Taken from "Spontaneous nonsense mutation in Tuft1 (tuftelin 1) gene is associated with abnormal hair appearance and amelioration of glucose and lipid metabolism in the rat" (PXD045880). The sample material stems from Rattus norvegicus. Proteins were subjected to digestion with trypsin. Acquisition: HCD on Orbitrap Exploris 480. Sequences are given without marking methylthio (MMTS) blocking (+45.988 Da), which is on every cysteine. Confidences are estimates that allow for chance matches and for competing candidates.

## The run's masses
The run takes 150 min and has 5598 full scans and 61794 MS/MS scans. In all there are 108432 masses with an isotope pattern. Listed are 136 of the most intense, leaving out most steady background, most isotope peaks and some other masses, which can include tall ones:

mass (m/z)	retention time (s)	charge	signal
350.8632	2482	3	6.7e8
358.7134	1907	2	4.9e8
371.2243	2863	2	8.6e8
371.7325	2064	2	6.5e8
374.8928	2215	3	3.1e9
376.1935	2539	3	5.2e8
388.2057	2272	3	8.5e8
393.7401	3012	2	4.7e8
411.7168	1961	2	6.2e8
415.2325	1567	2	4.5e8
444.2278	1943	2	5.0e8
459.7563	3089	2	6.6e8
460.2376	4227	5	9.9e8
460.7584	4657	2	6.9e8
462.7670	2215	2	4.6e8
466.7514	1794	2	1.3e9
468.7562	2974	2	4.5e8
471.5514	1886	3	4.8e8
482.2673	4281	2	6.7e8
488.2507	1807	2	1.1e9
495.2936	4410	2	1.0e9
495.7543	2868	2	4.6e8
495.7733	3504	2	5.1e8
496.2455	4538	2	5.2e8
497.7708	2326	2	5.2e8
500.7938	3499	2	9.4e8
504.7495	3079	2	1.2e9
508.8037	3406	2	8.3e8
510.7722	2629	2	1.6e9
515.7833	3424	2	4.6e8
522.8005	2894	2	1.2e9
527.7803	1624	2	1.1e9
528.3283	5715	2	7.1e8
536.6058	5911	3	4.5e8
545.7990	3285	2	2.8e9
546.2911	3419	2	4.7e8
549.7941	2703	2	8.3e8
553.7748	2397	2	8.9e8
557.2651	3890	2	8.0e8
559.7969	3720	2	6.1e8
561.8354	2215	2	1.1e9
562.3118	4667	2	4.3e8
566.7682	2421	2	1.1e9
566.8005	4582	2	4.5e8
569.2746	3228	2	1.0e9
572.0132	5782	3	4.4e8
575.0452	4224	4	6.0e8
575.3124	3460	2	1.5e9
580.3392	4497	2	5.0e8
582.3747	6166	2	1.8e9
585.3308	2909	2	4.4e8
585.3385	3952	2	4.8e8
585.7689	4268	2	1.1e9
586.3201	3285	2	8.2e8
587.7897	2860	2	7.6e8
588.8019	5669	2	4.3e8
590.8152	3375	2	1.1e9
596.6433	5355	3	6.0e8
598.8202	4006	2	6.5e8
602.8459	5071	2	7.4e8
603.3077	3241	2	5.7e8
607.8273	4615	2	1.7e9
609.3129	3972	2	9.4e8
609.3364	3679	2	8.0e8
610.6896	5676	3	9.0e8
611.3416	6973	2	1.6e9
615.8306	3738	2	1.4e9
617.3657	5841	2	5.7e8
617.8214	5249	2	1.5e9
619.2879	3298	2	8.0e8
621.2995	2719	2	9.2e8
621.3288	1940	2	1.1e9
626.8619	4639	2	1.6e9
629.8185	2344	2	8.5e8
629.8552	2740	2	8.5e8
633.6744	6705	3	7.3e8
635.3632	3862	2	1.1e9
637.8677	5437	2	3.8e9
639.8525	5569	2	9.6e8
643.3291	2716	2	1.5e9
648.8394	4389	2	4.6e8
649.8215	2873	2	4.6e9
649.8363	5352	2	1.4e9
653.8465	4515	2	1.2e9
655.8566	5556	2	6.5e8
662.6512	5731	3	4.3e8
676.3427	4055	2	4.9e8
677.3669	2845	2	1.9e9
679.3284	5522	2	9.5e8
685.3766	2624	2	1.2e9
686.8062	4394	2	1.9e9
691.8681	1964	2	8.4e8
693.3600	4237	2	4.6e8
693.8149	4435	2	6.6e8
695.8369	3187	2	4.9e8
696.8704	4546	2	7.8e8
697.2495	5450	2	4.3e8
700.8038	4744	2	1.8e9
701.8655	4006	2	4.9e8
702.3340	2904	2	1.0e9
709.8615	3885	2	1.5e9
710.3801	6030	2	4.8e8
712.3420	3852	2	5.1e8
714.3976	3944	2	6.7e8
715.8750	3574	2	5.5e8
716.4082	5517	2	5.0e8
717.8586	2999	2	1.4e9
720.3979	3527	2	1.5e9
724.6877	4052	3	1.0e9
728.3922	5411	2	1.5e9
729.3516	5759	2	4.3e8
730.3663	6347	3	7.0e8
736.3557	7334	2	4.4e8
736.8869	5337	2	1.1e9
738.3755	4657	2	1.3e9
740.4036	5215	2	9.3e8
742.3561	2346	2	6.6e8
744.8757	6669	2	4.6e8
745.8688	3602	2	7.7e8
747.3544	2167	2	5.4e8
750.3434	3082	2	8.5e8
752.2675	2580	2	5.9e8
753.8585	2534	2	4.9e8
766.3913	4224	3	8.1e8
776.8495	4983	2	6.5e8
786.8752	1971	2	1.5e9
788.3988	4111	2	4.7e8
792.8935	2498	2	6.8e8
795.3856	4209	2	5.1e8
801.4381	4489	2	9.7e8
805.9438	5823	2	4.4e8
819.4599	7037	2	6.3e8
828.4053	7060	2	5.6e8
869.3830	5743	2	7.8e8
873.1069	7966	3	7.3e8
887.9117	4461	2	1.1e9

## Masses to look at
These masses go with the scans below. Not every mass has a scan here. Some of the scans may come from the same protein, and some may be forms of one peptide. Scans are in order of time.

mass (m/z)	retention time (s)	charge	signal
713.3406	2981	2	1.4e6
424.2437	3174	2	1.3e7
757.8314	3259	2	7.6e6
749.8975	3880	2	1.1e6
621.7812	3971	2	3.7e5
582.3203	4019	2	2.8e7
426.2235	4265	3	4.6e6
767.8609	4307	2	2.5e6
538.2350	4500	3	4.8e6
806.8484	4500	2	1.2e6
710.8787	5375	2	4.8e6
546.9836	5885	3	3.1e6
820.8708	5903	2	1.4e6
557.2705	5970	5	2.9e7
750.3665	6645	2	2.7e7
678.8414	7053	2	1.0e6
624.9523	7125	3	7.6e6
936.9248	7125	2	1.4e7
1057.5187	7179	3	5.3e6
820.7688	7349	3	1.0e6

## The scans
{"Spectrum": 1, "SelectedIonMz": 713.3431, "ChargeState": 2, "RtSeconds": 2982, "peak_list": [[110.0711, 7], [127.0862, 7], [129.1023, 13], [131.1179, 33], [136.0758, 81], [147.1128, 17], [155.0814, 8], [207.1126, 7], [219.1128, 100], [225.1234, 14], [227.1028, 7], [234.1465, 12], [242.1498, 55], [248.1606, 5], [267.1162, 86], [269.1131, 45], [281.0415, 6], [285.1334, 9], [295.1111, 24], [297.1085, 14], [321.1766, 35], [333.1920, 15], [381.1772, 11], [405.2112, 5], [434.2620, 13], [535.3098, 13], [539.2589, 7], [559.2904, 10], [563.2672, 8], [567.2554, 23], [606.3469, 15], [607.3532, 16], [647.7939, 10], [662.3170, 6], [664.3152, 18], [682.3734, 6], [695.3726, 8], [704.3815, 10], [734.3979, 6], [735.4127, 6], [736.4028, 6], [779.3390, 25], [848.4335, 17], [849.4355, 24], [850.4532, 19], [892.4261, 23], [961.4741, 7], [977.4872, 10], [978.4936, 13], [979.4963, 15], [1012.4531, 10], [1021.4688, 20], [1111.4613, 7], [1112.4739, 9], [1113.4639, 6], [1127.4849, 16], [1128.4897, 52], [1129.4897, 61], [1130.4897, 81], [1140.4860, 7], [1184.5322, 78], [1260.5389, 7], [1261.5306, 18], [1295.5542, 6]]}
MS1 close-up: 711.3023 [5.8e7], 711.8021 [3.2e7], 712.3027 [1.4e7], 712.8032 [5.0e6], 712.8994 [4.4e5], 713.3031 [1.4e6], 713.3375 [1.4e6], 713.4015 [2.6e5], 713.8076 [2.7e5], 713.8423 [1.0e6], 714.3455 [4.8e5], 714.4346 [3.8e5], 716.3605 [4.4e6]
Putative peptide: LQYEIDTGEETK, firm
Protein: Heat shock 70 kDa protein 14 (Hspa14, Q6AYB4)
Peaks accounted for:
129.1023  y1-18
136.0758  imm Y
147.1128  y1
225.1234  b2-17
242.1498  b2
248.1606  y2
405.2112  b3
563.2672  y5
647.7939  y11-18^2
664.3152  y6
779.3390  y7
892.4261  y8
1021.4688  y9
1184.5322  y10
1295.5542  y11-17

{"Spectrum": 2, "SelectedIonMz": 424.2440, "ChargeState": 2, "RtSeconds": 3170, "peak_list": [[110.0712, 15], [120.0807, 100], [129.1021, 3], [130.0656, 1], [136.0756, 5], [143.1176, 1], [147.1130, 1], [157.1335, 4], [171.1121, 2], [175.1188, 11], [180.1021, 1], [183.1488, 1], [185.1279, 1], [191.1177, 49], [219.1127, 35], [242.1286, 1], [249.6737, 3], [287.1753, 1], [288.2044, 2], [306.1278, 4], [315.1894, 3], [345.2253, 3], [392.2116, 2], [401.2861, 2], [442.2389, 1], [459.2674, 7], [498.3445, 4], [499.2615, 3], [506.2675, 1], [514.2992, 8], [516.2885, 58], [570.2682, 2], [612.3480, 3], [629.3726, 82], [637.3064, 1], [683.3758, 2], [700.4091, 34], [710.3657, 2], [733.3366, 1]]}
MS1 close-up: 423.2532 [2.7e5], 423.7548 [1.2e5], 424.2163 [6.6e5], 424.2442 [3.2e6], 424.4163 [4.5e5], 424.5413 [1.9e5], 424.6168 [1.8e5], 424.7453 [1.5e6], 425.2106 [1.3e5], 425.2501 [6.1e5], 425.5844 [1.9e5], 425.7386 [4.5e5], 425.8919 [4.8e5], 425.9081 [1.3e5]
Putative peptide: FALGNGLR, firm
Protein: Long-chain fatty acid transport protein 5 (Slc27a5, Q9ES38)
Peaks accounted for:
120.0807  imm F
143.1176  internal-LG-28
157.1335  internal-AL-28
171.1121  internal-LG
175.1188  y1
185.1279  internal-AL
191.1177  a2
219.1127  b2
288.2044  y2
315.1894  y6^2
345.2253  y3
442.2389  y4-17
459.2674  y4
499.2615  y5-17
516.2885  y5
612.3480  y6-17
629.3726  y6
700.4091  y7

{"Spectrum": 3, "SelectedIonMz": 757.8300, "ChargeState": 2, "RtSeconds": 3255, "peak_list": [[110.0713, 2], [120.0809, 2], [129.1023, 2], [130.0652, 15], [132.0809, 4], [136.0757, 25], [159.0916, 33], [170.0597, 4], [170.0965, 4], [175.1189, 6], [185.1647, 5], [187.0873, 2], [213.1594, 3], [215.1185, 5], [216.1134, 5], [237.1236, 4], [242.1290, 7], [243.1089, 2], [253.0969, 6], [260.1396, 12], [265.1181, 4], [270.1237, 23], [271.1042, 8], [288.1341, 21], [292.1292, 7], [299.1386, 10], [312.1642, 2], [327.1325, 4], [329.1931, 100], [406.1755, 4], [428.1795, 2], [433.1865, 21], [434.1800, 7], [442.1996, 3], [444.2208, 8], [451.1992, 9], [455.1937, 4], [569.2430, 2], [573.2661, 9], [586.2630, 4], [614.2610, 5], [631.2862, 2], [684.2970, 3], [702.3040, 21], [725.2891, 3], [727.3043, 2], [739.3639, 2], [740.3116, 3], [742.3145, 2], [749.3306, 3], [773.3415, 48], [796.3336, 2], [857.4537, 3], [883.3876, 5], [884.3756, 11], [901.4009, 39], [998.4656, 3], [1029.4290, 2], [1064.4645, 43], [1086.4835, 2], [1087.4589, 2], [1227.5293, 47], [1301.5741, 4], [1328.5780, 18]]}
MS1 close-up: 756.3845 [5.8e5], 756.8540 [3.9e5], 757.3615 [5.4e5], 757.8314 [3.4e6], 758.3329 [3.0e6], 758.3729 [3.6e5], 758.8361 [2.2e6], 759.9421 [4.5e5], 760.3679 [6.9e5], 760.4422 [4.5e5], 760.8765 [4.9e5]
Putative peptide: WTYYQAEEDPGR, firm
Protein: Lanosterol synthase (Lss, P48450)
Peaks accounted for:
136.0757  imm Y
159.0916  imm W
175.1189  y1
237.1236  internal-TY-28
260.1396  a2
265.1181  internal-TY
270.1237  b2-18
288.1341  b2
292.1292  internal-YQ
299.1386  internal-YY-28
312.1642  y3-17
327.1325  internal-YY
329.1931  y3
428.1795  internal-TYY
433.1865  b3-18
442.1996  y8-18^2
444.2208  y4
451.1992  b3
455.1937  internal-YYQ
573.2661  y5
586.2630  a4
614.2610  b4
684.2970  y6-18
702.3040  y6
725.2891  b5-17
742.3145  b5
773.3415  y7
796.3336  b6-17
883.3876  y8-18
884.3756  y8-17
901.4009  y8
1064.4645  y9
1227.5293  y10
1328.5780  y11

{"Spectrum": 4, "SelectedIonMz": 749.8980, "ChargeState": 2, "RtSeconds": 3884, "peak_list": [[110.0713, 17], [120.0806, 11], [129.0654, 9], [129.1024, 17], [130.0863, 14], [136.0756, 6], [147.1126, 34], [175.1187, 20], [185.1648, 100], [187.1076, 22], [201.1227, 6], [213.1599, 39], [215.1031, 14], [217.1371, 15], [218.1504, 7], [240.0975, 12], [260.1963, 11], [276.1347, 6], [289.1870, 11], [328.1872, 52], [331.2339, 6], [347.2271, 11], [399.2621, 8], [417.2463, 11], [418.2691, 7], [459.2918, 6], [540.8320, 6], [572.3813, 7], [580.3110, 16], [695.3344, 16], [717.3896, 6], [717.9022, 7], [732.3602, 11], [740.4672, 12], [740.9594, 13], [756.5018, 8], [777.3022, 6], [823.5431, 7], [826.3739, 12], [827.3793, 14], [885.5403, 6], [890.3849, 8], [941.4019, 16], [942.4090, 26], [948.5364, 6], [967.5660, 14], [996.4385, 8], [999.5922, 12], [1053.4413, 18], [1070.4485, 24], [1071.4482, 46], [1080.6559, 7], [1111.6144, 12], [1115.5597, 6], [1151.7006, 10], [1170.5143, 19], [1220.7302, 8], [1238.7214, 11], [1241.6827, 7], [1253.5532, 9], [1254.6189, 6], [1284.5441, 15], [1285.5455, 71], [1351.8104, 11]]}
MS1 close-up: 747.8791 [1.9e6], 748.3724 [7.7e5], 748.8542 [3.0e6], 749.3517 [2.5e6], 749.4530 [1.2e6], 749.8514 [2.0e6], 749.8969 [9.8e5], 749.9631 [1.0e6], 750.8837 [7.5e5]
Putative peptide: EQNQNEALLQAIK, good
Protein: Tetratricopeptide repeat domain 4 (Ttc4, A0ABK0LB98)
Peaks accounted for:
129.1024  y1-18
130.0863  y1-17
147.1126  y1
240.0975  b2-18
260.1963  y2
331.2339  y3
459.2918  y4
572.3813  y5
756.5018  y7
885.5403  y8
999.5922  y9
1241.6827  y11

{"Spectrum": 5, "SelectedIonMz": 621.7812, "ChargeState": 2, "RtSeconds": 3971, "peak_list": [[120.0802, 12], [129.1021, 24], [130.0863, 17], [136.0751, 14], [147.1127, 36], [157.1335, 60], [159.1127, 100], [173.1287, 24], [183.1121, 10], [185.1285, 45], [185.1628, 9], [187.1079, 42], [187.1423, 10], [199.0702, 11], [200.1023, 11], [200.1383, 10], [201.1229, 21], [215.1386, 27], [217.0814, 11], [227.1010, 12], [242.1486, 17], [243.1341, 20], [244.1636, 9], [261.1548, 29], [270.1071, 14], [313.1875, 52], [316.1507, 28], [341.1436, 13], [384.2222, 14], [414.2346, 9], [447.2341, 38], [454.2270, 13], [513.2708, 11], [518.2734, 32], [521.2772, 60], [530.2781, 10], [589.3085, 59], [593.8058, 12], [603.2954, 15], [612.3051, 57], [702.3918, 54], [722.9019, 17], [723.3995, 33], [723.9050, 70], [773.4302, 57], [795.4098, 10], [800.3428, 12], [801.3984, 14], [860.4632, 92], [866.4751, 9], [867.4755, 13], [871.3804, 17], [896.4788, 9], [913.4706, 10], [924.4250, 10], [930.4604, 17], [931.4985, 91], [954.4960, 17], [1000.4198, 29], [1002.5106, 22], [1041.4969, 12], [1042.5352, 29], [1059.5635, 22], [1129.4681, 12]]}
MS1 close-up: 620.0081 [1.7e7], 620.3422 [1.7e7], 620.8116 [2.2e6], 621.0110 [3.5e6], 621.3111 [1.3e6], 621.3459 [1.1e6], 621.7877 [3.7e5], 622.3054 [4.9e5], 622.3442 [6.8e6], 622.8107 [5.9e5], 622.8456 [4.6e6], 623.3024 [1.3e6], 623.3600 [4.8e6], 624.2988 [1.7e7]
Putative peptide: IEEACEIYAR, good
Protein: Alpha-soluble NSF attachment protein (Napa, P54921)
Peaks accounted for:
136.0751  imm Y
215.1386  a2
243.1341  b2
800.3428  y6
871.3804  y7
1000.4198  y8
1129.4681  y9

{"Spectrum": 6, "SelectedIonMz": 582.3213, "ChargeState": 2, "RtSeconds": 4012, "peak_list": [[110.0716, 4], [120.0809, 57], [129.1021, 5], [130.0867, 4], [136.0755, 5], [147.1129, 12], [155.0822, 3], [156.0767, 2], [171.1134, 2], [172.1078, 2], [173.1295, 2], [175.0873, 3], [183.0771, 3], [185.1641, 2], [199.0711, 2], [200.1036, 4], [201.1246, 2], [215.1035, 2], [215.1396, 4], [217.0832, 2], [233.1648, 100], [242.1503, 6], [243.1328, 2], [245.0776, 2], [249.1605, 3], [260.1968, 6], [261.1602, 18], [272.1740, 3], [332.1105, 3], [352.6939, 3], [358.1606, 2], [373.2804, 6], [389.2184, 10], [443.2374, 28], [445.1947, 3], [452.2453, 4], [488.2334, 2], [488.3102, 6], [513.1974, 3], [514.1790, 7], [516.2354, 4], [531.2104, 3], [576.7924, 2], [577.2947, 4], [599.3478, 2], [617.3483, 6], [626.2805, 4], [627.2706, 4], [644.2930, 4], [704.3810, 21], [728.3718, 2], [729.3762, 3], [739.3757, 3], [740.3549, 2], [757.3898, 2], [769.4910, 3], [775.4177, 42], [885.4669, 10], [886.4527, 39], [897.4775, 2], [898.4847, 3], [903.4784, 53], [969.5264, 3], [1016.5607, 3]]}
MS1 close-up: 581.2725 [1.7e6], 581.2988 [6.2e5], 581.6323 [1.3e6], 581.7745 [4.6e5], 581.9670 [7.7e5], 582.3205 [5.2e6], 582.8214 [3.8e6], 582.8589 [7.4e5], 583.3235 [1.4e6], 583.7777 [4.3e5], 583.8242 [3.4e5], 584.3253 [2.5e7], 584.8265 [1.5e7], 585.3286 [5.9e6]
Putative peptide: FIQASEDLLK, firm
Protein: Nucleoside diphosphate kinase A (Nme1, Q05982)
Peaks accounted for:
120.0809  imm F
129.1021  y1-18
130.0867  y1-17
147.1129  y1
172.1078  internal-QA-28
199.0711  internal-SE-18
200.1036  internal-QA
217.0832  internal-SE
233.1648  a2
242.1503  internal-IQ
245.0776  internal-ED
260.1968  y2
261.1602  b2
332.1105  internal-SED
352.6939  y6^2
358.1606  internal-EDL
373.2804  y3
389.2184  b3
445.1947  internal-SEDL
452.2453  y8^2
488.3102  y4
599.3478  y5-18
617.3483  y5
704.3810  y6
775.4177  y7
885.4669  y8-18
886.4527  y8-17
903.4784  y8
1016.5607  y9

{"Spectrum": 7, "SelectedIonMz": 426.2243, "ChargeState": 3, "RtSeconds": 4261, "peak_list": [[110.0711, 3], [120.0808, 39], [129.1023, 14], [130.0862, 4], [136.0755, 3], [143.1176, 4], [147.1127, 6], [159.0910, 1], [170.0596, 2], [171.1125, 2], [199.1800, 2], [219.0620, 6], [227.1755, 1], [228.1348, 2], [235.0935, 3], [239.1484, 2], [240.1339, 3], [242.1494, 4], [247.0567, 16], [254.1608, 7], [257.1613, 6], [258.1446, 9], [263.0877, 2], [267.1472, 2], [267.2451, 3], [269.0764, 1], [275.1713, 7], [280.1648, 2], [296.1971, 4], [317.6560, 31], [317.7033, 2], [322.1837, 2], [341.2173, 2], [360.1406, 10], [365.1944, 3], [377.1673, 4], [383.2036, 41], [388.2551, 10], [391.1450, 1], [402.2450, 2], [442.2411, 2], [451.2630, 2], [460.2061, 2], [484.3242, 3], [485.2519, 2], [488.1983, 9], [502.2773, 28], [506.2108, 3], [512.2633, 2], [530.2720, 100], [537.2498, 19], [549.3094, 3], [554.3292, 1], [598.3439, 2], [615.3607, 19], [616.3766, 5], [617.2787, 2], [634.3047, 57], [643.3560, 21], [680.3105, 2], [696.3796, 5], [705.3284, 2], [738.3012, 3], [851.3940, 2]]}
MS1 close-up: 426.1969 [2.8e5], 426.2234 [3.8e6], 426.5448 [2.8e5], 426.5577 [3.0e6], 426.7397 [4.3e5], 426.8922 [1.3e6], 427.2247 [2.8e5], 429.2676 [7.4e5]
Putative peptide: RPEFLPCLQK, firm
Protein: Lanosterol synthase (Lss, P48450)
Peaks accounted for:
120.0808  imm F
129.1023  y1-18
130.0862  y1-17
147.1127  y1
219.0620  internal-PC-28
235.0935  internal-CL-28
242.1494  internal-LQ
247.0567  internal-PC
254.1608  b2
257.1613  y2-18
258.1446  y2-17
263.0877  internal-CL
275.1713  y2
317.6560  y5^2
322.1837  b5^2
360.1406  internal-LPC
365.1944  b3-18
383.2036  b3
388.2551  y3
391.1450  internal-CLQ
488.1983  internal-PCLQ
502.2773  a4
530.2720  b4
537.2498  y4
615.3607  a5
617.2787  y5-17
634.3047  y5
643.3560  b5

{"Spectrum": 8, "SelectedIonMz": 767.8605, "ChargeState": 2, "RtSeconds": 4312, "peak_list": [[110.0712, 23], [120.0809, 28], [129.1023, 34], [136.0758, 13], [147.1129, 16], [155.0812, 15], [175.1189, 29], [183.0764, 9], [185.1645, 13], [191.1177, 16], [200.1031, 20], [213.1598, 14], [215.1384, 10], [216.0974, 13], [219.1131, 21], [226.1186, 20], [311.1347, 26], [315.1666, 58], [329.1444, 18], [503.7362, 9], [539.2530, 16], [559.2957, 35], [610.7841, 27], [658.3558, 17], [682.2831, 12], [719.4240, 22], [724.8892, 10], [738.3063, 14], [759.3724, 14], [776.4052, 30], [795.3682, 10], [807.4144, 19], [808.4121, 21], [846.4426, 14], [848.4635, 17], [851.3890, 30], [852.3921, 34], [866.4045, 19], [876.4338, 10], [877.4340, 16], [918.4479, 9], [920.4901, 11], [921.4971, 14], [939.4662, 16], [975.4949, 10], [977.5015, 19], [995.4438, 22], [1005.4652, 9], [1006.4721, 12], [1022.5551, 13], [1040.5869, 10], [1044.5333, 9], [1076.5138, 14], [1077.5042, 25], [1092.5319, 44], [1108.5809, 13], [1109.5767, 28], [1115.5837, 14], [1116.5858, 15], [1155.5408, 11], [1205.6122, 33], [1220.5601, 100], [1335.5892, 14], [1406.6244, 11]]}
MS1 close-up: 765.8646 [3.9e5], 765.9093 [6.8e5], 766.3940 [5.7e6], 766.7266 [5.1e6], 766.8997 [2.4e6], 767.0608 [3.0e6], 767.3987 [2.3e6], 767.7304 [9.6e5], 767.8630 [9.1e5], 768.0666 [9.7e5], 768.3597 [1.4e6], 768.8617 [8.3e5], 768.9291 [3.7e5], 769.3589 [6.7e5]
Putative peptide: KADPQEAINCLMR, firm
Protein: Alpha-soluble NSF attachment protein (Napa, P54921)
Peaks accounted for:
175.1189  y1
311.1347  internal-QEA-18
315.1666  b3
329.1444  internal-QEA
610.7841  y10^2
682.2831  y5
795.3682  y6
866.4045  y7
995.4438  y8
1220.5601  y10
1335.5892  y11
1406.6244  y12
Probably mixed in: AADHVEDLPGALSTLSDLHAHK, 3+, precursor 766.40. Ions: y1 147.1129, b7 738.3063, y7 807.4144, b8 851.3890, y8 920.4901, b10 1005.4652, y10 1108.5809

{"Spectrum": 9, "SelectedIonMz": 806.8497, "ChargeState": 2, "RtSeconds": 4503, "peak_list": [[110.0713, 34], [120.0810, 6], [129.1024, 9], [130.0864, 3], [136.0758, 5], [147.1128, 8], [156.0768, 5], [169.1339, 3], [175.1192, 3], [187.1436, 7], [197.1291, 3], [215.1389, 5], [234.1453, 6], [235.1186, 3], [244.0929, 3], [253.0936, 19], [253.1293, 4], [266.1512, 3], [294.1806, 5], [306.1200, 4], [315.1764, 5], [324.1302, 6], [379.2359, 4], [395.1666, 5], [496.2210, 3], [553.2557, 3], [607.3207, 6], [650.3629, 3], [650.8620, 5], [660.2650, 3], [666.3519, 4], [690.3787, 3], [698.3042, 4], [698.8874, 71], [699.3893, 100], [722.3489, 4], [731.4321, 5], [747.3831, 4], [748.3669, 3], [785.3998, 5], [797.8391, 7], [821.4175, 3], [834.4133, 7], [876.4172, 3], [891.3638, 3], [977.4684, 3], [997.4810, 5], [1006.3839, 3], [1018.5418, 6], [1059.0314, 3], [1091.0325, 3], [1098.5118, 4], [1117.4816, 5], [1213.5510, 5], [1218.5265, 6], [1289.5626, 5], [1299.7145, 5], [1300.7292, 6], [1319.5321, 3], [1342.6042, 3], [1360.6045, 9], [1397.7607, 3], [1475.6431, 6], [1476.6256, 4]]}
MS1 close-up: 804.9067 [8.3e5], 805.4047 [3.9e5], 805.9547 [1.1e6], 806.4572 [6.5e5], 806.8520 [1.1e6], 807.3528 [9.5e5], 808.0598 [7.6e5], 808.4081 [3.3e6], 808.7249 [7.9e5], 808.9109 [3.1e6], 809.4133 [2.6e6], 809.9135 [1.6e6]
Putative peptide: HDAATCFVDAGNAFK, firm
Protein: Alpha-soluble NSF attachment protein (Napa, P54921)
Peaks accounted for:
110.0713  imm H
120.0810  imm F
129.1024  y1-18
130.0864  y1-17
147.1128  y1
244.0929  internal-DAG
253.0936  b2
294.1806  y2
306.1200  b3-18
324.1302  b3
395.1666  b4
496.2210  b5
607.3207  y6
660.2650  b13^2
722.3489  y7
797.8391  prec-18^2
821.4175  y8
891.3638  b8
1006.3839  b9
1117.4816  y10
1218.5265  y11
1289.5626  y12
1319.5321  b13
1342.6042  y13-18
1360.6045  y13
1475.6431  y14

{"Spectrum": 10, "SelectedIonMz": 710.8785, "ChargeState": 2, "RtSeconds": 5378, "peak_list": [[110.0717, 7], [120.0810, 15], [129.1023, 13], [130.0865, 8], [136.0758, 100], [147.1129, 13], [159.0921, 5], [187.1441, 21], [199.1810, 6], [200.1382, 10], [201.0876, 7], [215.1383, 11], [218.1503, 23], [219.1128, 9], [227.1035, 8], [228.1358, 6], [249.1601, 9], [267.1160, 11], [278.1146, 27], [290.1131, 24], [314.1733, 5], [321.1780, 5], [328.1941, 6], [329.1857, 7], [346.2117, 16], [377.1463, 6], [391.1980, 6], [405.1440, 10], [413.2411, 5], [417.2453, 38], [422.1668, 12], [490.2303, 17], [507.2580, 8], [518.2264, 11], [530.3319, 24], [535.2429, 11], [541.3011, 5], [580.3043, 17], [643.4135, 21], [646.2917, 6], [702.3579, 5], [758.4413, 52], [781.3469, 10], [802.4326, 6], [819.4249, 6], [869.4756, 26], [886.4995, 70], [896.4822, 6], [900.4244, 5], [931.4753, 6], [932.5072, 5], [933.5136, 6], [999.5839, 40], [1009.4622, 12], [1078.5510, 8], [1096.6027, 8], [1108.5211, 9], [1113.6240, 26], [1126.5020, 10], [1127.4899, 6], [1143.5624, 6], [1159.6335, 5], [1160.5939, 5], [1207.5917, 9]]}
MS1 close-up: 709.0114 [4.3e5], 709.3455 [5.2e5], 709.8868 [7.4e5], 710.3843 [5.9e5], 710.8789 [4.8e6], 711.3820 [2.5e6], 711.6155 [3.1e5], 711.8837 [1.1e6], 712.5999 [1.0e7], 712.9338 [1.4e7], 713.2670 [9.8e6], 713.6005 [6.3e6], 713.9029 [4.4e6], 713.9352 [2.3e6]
Putative peptide: GSYNLQDLLAQAK, firm
Protein: Angiotensinogen (Agt, P01015)
Peaks accounted for:
129.1023  y1-18
130.0865  y1-17
136.0758  imm Y
147.1129  y1
200.1382  y2-18
218.1503  y2
228.1358  internal-NL
278.1146  internal-YN
290.1131  b3-18
329.1857  y3-17
346.2117  y3
391.1980  internal-YNL
405.1440  b4-17
413.2411  internal-DLLA
417.2453  y4
422.1668  b4
518.2264  b5-17
530.3319  y5
643.4135  y6
702.3579  prec-17^2
758.4413  y7
869.4756  y8-17
886.4995  y8
999.5839  y9
1096.6027  y10-17
1113.6240  y10

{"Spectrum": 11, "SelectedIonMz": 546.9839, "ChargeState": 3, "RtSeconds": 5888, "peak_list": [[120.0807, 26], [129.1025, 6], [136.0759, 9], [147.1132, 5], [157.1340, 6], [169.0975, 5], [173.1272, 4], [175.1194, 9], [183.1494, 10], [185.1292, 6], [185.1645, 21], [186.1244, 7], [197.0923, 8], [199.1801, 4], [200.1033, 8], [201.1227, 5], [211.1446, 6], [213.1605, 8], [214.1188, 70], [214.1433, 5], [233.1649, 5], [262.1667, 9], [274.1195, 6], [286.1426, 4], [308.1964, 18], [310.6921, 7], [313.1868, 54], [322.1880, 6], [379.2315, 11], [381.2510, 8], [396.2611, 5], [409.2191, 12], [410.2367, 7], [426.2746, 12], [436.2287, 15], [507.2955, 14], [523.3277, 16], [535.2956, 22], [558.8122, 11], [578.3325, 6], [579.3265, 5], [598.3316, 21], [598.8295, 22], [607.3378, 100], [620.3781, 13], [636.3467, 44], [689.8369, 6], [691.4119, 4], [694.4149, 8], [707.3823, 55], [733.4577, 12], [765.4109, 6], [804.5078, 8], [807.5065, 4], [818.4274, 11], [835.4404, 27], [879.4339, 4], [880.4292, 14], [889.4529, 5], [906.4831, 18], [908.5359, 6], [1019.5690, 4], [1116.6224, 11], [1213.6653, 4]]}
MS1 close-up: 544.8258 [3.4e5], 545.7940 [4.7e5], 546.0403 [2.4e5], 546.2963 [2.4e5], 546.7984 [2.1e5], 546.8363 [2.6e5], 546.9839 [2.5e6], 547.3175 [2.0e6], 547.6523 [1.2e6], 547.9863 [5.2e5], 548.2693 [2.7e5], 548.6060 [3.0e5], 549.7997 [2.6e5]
Putative peptide: VNVIPPLAQATVNFR, firm
Protein: N-fatty-acyl-amino acid synthase/hydrolase PM20D1 (Pm20d1, A6IC31)
Peaks accounted for:
120.0807  imm F
157.1340  internal-LA-28
173.1272  internal-TV-28
175.1194  y1
183.1494  internal-IP-28
185.1292  internal-LA
185.1645  internal-VI-28
186.1244  a2
197.0923  b2-17
200.1033  internal-AQ
201.1227  internal-TV
211.1446  internal-IP
213.1605  internal-VI
214.1188  b2
308.1964  internal-IPP
313.1868  b3
322.1880  y2
379.2315  internal-PPLA
409.2191  y7-18^2
426.2746  b4
436.2287  y3
507.2955  internal-PPLAQ
523.3277  b5
535.2956  y4
558.8122  y10^2
578.3325  internal-PPLAQA
598.3316  y11-18^2
598.8295  y11-17^2
607.3378  y11^2
620.3781  b6
636.3467  y5
707.3823  y6
733.4577  b7
804.5078  b8
818.4274  y7-17
835.4404  y7
889.4529  y8-17
906.4831  y8
1019.5690  y9
1116.6224  y10
1213.6653  y11

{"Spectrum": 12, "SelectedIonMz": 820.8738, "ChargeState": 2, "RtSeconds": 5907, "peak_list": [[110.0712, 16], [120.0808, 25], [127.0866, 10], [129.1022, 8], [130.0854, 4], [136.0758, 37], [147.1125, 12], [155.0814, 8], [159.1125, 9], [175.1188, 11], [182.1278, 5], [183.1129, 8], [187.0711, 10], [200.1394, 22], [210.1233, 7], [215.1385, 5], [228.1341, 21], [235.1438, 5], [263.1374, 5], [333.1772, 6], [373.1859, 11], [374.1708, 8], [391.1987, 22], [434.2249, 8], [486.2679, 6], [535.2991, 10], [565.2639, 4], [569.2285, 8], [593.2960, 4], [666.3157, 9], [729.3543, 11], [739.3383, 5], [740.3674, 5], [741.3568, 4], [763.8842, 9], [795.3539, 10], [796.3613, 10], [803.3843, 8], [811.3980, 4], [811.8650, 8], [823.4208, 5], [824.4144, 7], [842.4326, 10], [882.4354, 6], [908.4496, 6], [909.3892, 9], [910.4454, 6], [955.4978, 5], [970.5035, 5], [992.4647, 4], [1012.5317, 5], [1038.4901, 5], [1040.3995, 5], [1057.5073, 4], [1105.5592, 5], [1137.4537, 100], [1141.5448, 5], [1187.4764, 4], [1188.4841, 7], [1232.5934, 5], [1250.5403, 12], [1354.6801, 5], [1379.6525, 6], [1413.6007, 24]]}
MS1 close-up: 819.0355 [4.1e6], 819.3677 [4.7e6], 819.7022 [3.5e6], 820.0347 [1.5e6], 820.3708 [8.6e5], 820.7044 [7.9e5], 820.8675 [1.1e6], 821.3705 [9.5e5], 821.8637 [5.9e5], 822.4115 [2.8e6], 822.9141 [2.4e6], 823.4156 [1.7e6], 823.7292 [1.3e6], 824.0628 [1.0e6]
Putative peptide: QVYLPMSYCYATR, good
Protein: Lanosterol synthase (Lss, P48450)
Peaks accounted for:
136.0758  imm Y
175.1188  y1
200.1394  a2
210.1233  b2-18
228.1341  b2
235.1438  internal-VY-28
263.1374  internal-VY
373.1859  b3-18
374.1708  b3-17
391.1987  b3
486.2679  b4-18
569.2285  y9^2
811.8650  prec-18^2
1040.3995  y8
1137.4537  y9
1250.5403  y10
1413.6007  y11

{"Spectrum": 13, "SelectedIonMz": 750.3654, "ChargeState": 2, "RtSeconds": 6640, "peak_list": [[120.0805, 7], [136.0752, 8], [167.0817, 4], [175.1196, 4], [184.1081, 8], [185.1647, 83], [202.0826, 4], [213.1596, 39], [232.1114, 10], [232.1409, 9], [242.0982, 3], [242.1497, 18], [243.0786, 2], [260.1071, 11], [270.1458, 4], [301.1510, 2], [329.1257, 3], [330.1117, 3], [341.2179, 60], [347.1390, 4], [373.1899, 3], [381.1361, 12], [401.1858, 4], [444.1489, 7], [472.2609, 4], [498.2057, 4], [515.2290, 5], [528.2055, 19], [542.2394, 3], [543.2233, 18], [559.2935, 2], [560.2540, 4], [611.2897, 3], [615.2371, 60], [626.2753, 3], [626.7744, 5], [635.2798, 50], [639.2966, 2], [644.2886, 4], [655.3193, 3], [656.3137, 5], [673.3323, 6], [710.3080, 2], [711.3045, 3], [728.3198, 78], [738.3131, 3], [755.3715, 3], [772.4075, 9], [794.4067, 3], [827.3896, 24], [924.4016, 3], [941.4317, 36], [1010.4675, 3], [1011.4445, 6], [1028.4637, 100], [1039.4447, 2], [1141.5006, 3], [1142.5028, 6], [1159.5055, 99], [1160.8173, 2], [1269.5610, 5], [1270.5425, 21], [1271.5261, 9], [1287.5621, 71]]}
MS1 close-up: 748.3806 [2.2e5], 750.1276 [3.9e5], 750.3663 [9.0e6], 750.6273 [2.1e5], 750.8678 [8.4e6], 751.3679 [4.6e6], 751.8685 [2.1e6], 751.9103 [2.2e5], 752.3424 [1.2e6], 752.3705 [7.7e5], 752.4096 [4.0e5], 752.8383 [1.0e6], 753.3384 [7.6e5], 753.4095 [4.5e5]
Putative peptide: VIQMSNVLSFCGR, firm
Protein: Long-chain fatty acid transport protein 5 (Slc27a5, Q9ES38)
Peaks accounted for:
120.0805  imm F
175.1196  y1
185.1647  a2
202.0826  internal-SN
213.1596  b2
232.1114  internal-QM-28
232.1409  y2
242.1497  internal-IQ
260.1071  internal-QM
301.1510  internal-SNV
329.1257  internal-QMS-18
341.2179  b3
347.1390  internal-QMS
373.1899  internal-IQM
381.1361  y3
472.2609  b4
528.2055  y4
559.2935  b5
615.2371  y5
635.2798  y11-18^2
644.2886  y11^2
655.3193  b6-18
673.3323  b6
710.3080  y6-18
728.3198  y6
755.3715  b7-17
772.4075  b7
827.3896  y7
924.4016  y8-17
941.4317  y8
1011.4445  y9-17
1028.4637  y9
1141.5006  y10-18
1159.5055  y10
1269.5610  y11-18
1270.5425  y11-17
1287.5621  y11

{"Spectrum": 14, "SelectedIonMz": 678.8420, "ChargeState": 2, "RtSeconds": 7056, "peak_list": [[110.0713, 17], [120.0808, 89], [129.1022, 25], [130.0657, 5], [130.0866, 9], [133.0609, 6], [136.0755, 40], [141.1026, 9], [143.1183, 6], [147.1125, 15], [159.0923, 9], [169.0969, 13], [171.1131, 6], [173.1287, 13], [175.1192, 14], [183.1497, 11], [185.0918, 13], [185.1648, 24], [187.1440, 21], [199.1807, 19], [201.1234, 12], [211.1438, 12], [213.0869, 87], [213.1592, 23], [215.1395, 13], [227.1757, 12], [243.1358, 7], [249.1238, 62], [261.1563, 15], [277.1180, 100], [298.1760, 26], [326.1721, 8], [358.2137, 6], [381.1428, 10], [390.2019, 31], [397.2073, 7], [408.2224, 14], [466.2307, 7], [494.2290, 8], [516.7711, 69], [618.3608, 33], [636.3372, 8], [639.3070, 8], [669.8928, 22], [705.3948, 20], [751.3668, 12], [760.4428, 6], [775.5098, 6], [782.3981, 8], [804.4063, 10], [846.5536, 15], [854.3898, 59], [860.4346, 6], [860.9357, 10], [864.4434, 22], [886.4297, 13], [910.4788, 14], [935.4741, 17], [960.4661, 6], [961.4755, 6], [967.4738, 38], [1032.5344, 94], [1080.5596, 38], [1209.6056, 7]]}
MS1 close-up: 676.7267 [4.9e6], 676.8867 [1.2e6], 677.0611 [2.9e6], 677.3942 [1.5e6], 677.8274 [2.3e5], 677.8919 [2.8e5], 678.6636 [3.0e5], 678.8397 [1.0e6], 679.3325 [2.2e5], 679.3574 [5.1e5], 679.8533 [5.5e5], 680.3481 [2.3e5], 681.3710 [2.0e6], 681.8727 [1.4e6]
Putative peptide: FELLCSPLFNK, firm
Protein: Heat shock 70 kDa protein 14 (Hspa14, Q6AYB4)
Peaks accounted for:
120.0808  imm F
129.1022  y1-18
130.0866  y1-17
147.1125  y1
249.1238  a2
261.1563  y2
277.1180  b2
298.1760  internal-SPL
358.2137  internal-PLF
390.2019  b3
408.2224  y3
618.3608  y5
705.3948  y6
854.3898  y7
967.4738  y8
1080.5596  y9
1209.6056  y10

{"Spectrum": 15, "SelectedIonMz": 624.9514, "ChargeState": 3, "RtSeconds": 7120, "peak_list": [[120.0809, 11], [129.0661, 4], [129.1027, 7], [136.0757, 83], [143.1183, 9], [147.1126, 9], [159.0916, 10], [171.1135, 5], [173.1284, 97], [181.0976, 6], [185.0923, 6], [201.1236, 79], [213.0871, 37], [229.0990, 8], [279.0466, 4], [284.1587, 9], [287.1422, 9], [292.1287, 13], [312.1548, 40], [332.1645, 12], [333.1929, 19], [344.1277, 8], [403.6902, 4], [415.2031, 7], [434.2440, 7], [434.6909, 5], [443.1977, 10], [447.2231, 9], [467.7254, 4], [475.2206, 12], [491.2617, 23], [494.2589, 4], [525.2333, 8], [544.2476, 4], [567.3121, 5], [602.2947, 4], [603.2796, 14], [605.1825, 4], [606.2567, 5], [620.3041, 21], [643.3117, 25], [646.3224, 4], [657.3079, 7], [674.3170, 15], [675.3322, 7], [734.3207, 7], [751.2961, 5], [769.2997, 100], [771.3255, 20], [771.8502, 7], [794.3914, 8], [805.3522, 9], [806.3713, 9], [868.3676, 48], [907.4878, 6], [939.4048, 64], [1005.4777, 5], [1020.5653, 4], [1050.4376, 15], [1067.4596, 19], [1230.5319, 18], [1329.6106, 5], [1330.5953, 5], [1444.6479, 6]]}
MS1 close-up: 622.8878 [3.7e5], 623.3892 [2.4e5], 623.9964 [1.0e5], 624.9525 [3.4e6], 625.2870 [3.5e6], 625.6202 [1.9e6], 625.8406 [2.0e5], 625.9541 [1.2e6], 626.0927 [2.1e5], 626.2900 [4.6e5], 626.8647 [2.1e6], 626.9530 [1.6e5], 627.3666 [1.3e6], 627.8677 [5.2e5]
Putative peptide: SLMPDVYQAVCEGTWK, firm
Protein: Long-chain fatty acid transport protein 5 (Slc27a5, Q9ES38)
Peaks accounted for:
129.1027  y1-18
136.0757  imm Y
143.1183  internal-AV-28
147.1126  y1
159.0916  imm W
171.1135  internal-AV
173.1284  a2
185.0923  internal-PD-28
201.1236  b2
213.0871  internal-PD
229.0990  internal-MP
279.0466  internal-CE
292.1287  internal-YQ
312.1548  internal-PDV
332.1645  b3
333.1929  y2
344.1277  internal-MPD
434.2440  y3
434.6909  y7^2
443.1977  internal-MPDV
475.2206  internal-PDVY
491.2617  y4
525.2333  y9-18^2
544.2476  b5
602.2947  y5-18
603.2796  y5-17
620.3041  y5
643.3117  b6
674.3170  internal-PDVYQA
751.2961  y6-18
769.2997  y6
806.3713  b7
868.3676  y7
939.4048  y8
1005.4777  b9
1050.4376  y9-17
1067.4596  y9
1230.5319  y10
1329.6106  y11
1444.6479  y12

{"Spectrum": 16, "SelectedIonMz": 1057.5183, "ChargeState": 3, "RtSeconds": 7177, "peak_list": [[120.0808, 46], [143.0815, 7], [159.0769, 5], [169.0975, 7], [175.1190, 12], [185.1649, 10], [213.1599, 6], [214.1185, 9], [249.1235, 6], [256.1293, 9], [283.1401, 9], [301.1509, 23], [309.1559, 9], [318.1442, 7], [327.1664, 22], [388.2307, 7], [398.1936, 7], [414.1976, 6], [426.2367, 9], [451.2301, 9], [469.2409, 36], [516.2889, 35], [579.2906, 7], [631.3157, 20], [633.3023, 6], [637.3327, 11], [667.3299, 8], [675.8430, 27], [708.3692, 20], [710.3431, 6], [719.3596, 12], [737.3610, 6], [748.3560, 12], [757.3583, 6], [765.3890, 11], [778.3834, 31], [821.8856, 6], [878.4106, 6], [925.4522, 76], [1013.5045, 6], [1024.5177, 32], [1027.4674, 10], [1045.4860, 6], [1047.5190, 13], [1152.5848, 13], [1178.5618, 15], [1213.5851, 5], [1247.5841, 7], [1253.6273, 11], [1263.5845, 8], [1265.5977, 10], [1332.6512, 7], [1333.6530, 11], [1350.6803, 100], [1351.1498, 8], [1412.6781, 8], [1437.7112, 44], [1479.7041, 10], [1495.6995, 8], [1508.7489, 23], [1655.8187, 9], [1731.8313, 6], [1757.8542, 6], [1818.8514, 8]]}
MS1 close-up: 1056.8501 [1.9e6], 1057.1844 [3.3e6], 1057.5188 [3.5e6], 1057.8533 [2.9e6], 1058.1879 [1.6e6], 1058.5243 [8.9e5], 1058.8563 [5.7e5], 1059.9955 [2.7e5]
Putative peptide: VLSTNTSDNIGGVHFTDSLAQYLASEFQR, tentative
Protein: Heat shock 70 kDa protein 14 (Hspa14, Q6AYB4), if the peptide is right
Peaks accounted for:
120.0808  imm F
175.1190  y1
185.1649  a2
213.1599  b2
579.2906  y4
737.3610  y6
1013.5045  y8
1479.7041  y27^2
1757.8542  y15-18

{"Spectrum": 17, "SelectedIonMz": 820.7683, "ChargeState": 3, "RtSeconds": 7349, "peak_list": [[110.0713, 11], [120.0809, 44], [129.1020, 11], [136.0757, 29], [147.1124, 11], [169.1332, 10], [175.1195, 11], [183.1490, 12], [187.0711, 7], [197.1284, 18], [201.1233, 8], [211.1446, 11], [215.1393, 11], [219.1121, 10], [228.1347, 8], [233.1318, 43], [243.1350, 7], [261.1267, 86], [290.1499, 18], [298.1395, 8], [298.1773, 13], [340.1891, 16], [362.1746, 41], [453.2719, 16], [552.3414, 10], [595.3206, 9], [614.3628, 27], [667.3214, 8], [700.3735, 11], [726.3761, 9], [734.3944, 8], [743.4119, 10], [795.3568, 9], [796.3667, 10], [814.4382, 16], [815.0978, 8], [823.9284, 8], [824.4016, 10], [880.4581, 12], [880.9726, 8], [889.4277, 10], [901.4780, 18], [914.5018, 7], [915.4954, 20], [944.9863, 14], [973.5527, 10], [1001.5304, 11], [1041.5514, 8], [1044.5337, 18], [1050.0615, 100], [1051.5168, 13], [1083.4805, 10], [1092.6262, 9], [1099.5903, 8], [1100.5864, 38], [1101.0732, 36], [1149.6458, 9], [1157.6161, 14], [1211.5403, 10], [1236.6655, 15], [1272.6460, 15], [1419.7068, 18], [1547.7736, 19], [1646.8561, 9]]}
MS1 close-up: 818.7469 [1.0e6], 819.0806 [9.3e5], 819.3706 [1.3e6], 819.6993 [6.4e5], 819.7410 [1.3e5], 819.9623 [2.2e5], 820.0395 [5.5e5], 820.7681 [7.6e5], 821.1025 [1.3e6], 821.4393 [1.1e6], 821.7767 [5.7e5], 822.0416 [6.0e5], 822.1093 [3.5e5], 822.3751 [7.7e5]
Putative peptide: M[Oxidation]LTPLELVQFDIETAEPVRDK, firm
Protein: Long-chain fatty acid transport protein 5 (Slc27a5, Q9ES38)
Peaks accounted for:
120.0809  imm F
129.1020  y1-18
147.1124  y1
183.1490  internal-PL-28
197.1284  b2-64
211.1446  internal-PL
215.1393  internal-LT
228.1347  internal-VQ
233.1318  a2
243.1350  internal-LE
261.1267  b2
298.1395  internal-AEP
298.1773  b3-64
340.1891  internal-PLE
362.1746  b3
453.2719  internal-PLEL
552.3414  internal-PLELV
614.3628  y5
700.3735  y18^3
726.3761  y6-17
743.4119  y6
814.4382  b7
815.0978  prec-17^3
823.9284  y14^2
880.4581  y15^2
915.4954  y8
944.9863  y16^2
1001.5304  y17^2
1041.5514  b9
1044.5337  y9
1050.0615  y18^2
1100.5864  y19^2
1157.6161  y10
1272.6460  y11
1419.7068  y12
1547.7736  y13
1646.8561  b14

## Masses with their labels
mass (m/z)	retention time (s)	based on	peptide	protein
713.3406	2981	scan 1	LQYEIDTGEETK	Hspa14
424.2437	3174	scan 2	FALGNGLR	Slc27a5
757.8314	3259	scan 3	WTYYQAEEDPGR	Lss
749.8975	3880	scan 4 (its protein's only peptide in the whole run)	EQNQNEALLQAIK	Ttc4 (rests on one peptide)
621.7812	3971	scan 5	IEEACEIYAR	Napa
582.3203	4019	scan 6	FIQASEDLLK	Nme1
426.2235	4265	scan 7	RPEFLPCLQK	Lss
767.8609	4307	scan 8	KADPQEAINCLMR	Napa
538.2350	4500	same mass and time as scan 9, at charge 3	HDAATCFVDAGNAFK	Napa
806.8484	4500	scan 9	HDAATCFVDAGNAFK	Napa
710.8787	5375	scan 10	GSYNLQDLLAQAK	Agt
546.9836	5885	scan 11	VNVIPPLAQATVNFR	Pm20d1
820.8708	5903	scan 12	QVYLPMSYCYATR	Lss
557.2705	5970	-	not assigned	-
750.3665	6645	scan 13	VIQMSNVLSFCGR	Slc27a5
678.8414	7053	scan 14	FELLCSPLFNK	Hspa14
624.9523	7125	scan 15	SLMPDVYQAVCEGTWK	Slc27a5
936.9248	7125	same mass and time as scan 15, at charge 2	SLMPDVYQAVCEGTWK	Slc27a5
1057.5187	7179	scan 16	VLSTNTSDNIGGVHFTDSLAQYLASEFQR (uncertain)	Hspa14, if the peptide is right
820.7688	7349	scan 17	M[Oxidation]LTPLELVQFDIETAEPVRDK	Slc27a5

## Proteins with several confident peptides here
- Scans 1 and 14: 2 peptides of Heat shock 70 kDa protein 14 (Hspa14, Q6AYB4). These scans cover residues 98-109 and 300-310 of its 509 residues. Scan 16 may belong here too.
- Scans 2, 13, 15 and 17: 4 peptides of Long-chain fatty acid transport protein 5 (Slc27a5, Q9ES38). These scans cover residues 312-324, 405-412, 460-480 and 674-689 of its 690 residues.
- Scans 3, 7 and 12: 3 peptides of Lanosterol synthase (Lss, P48450). These scans cover residues 36-47, 236-248 and 405-414 of its 733 residues.
- Scans 5, 8 and 9: 3 peptides of Alpha-soluble NSF attachment protein (Napa, P54921). These scans cover residues 38-47 and 79-106 of its 295 residues.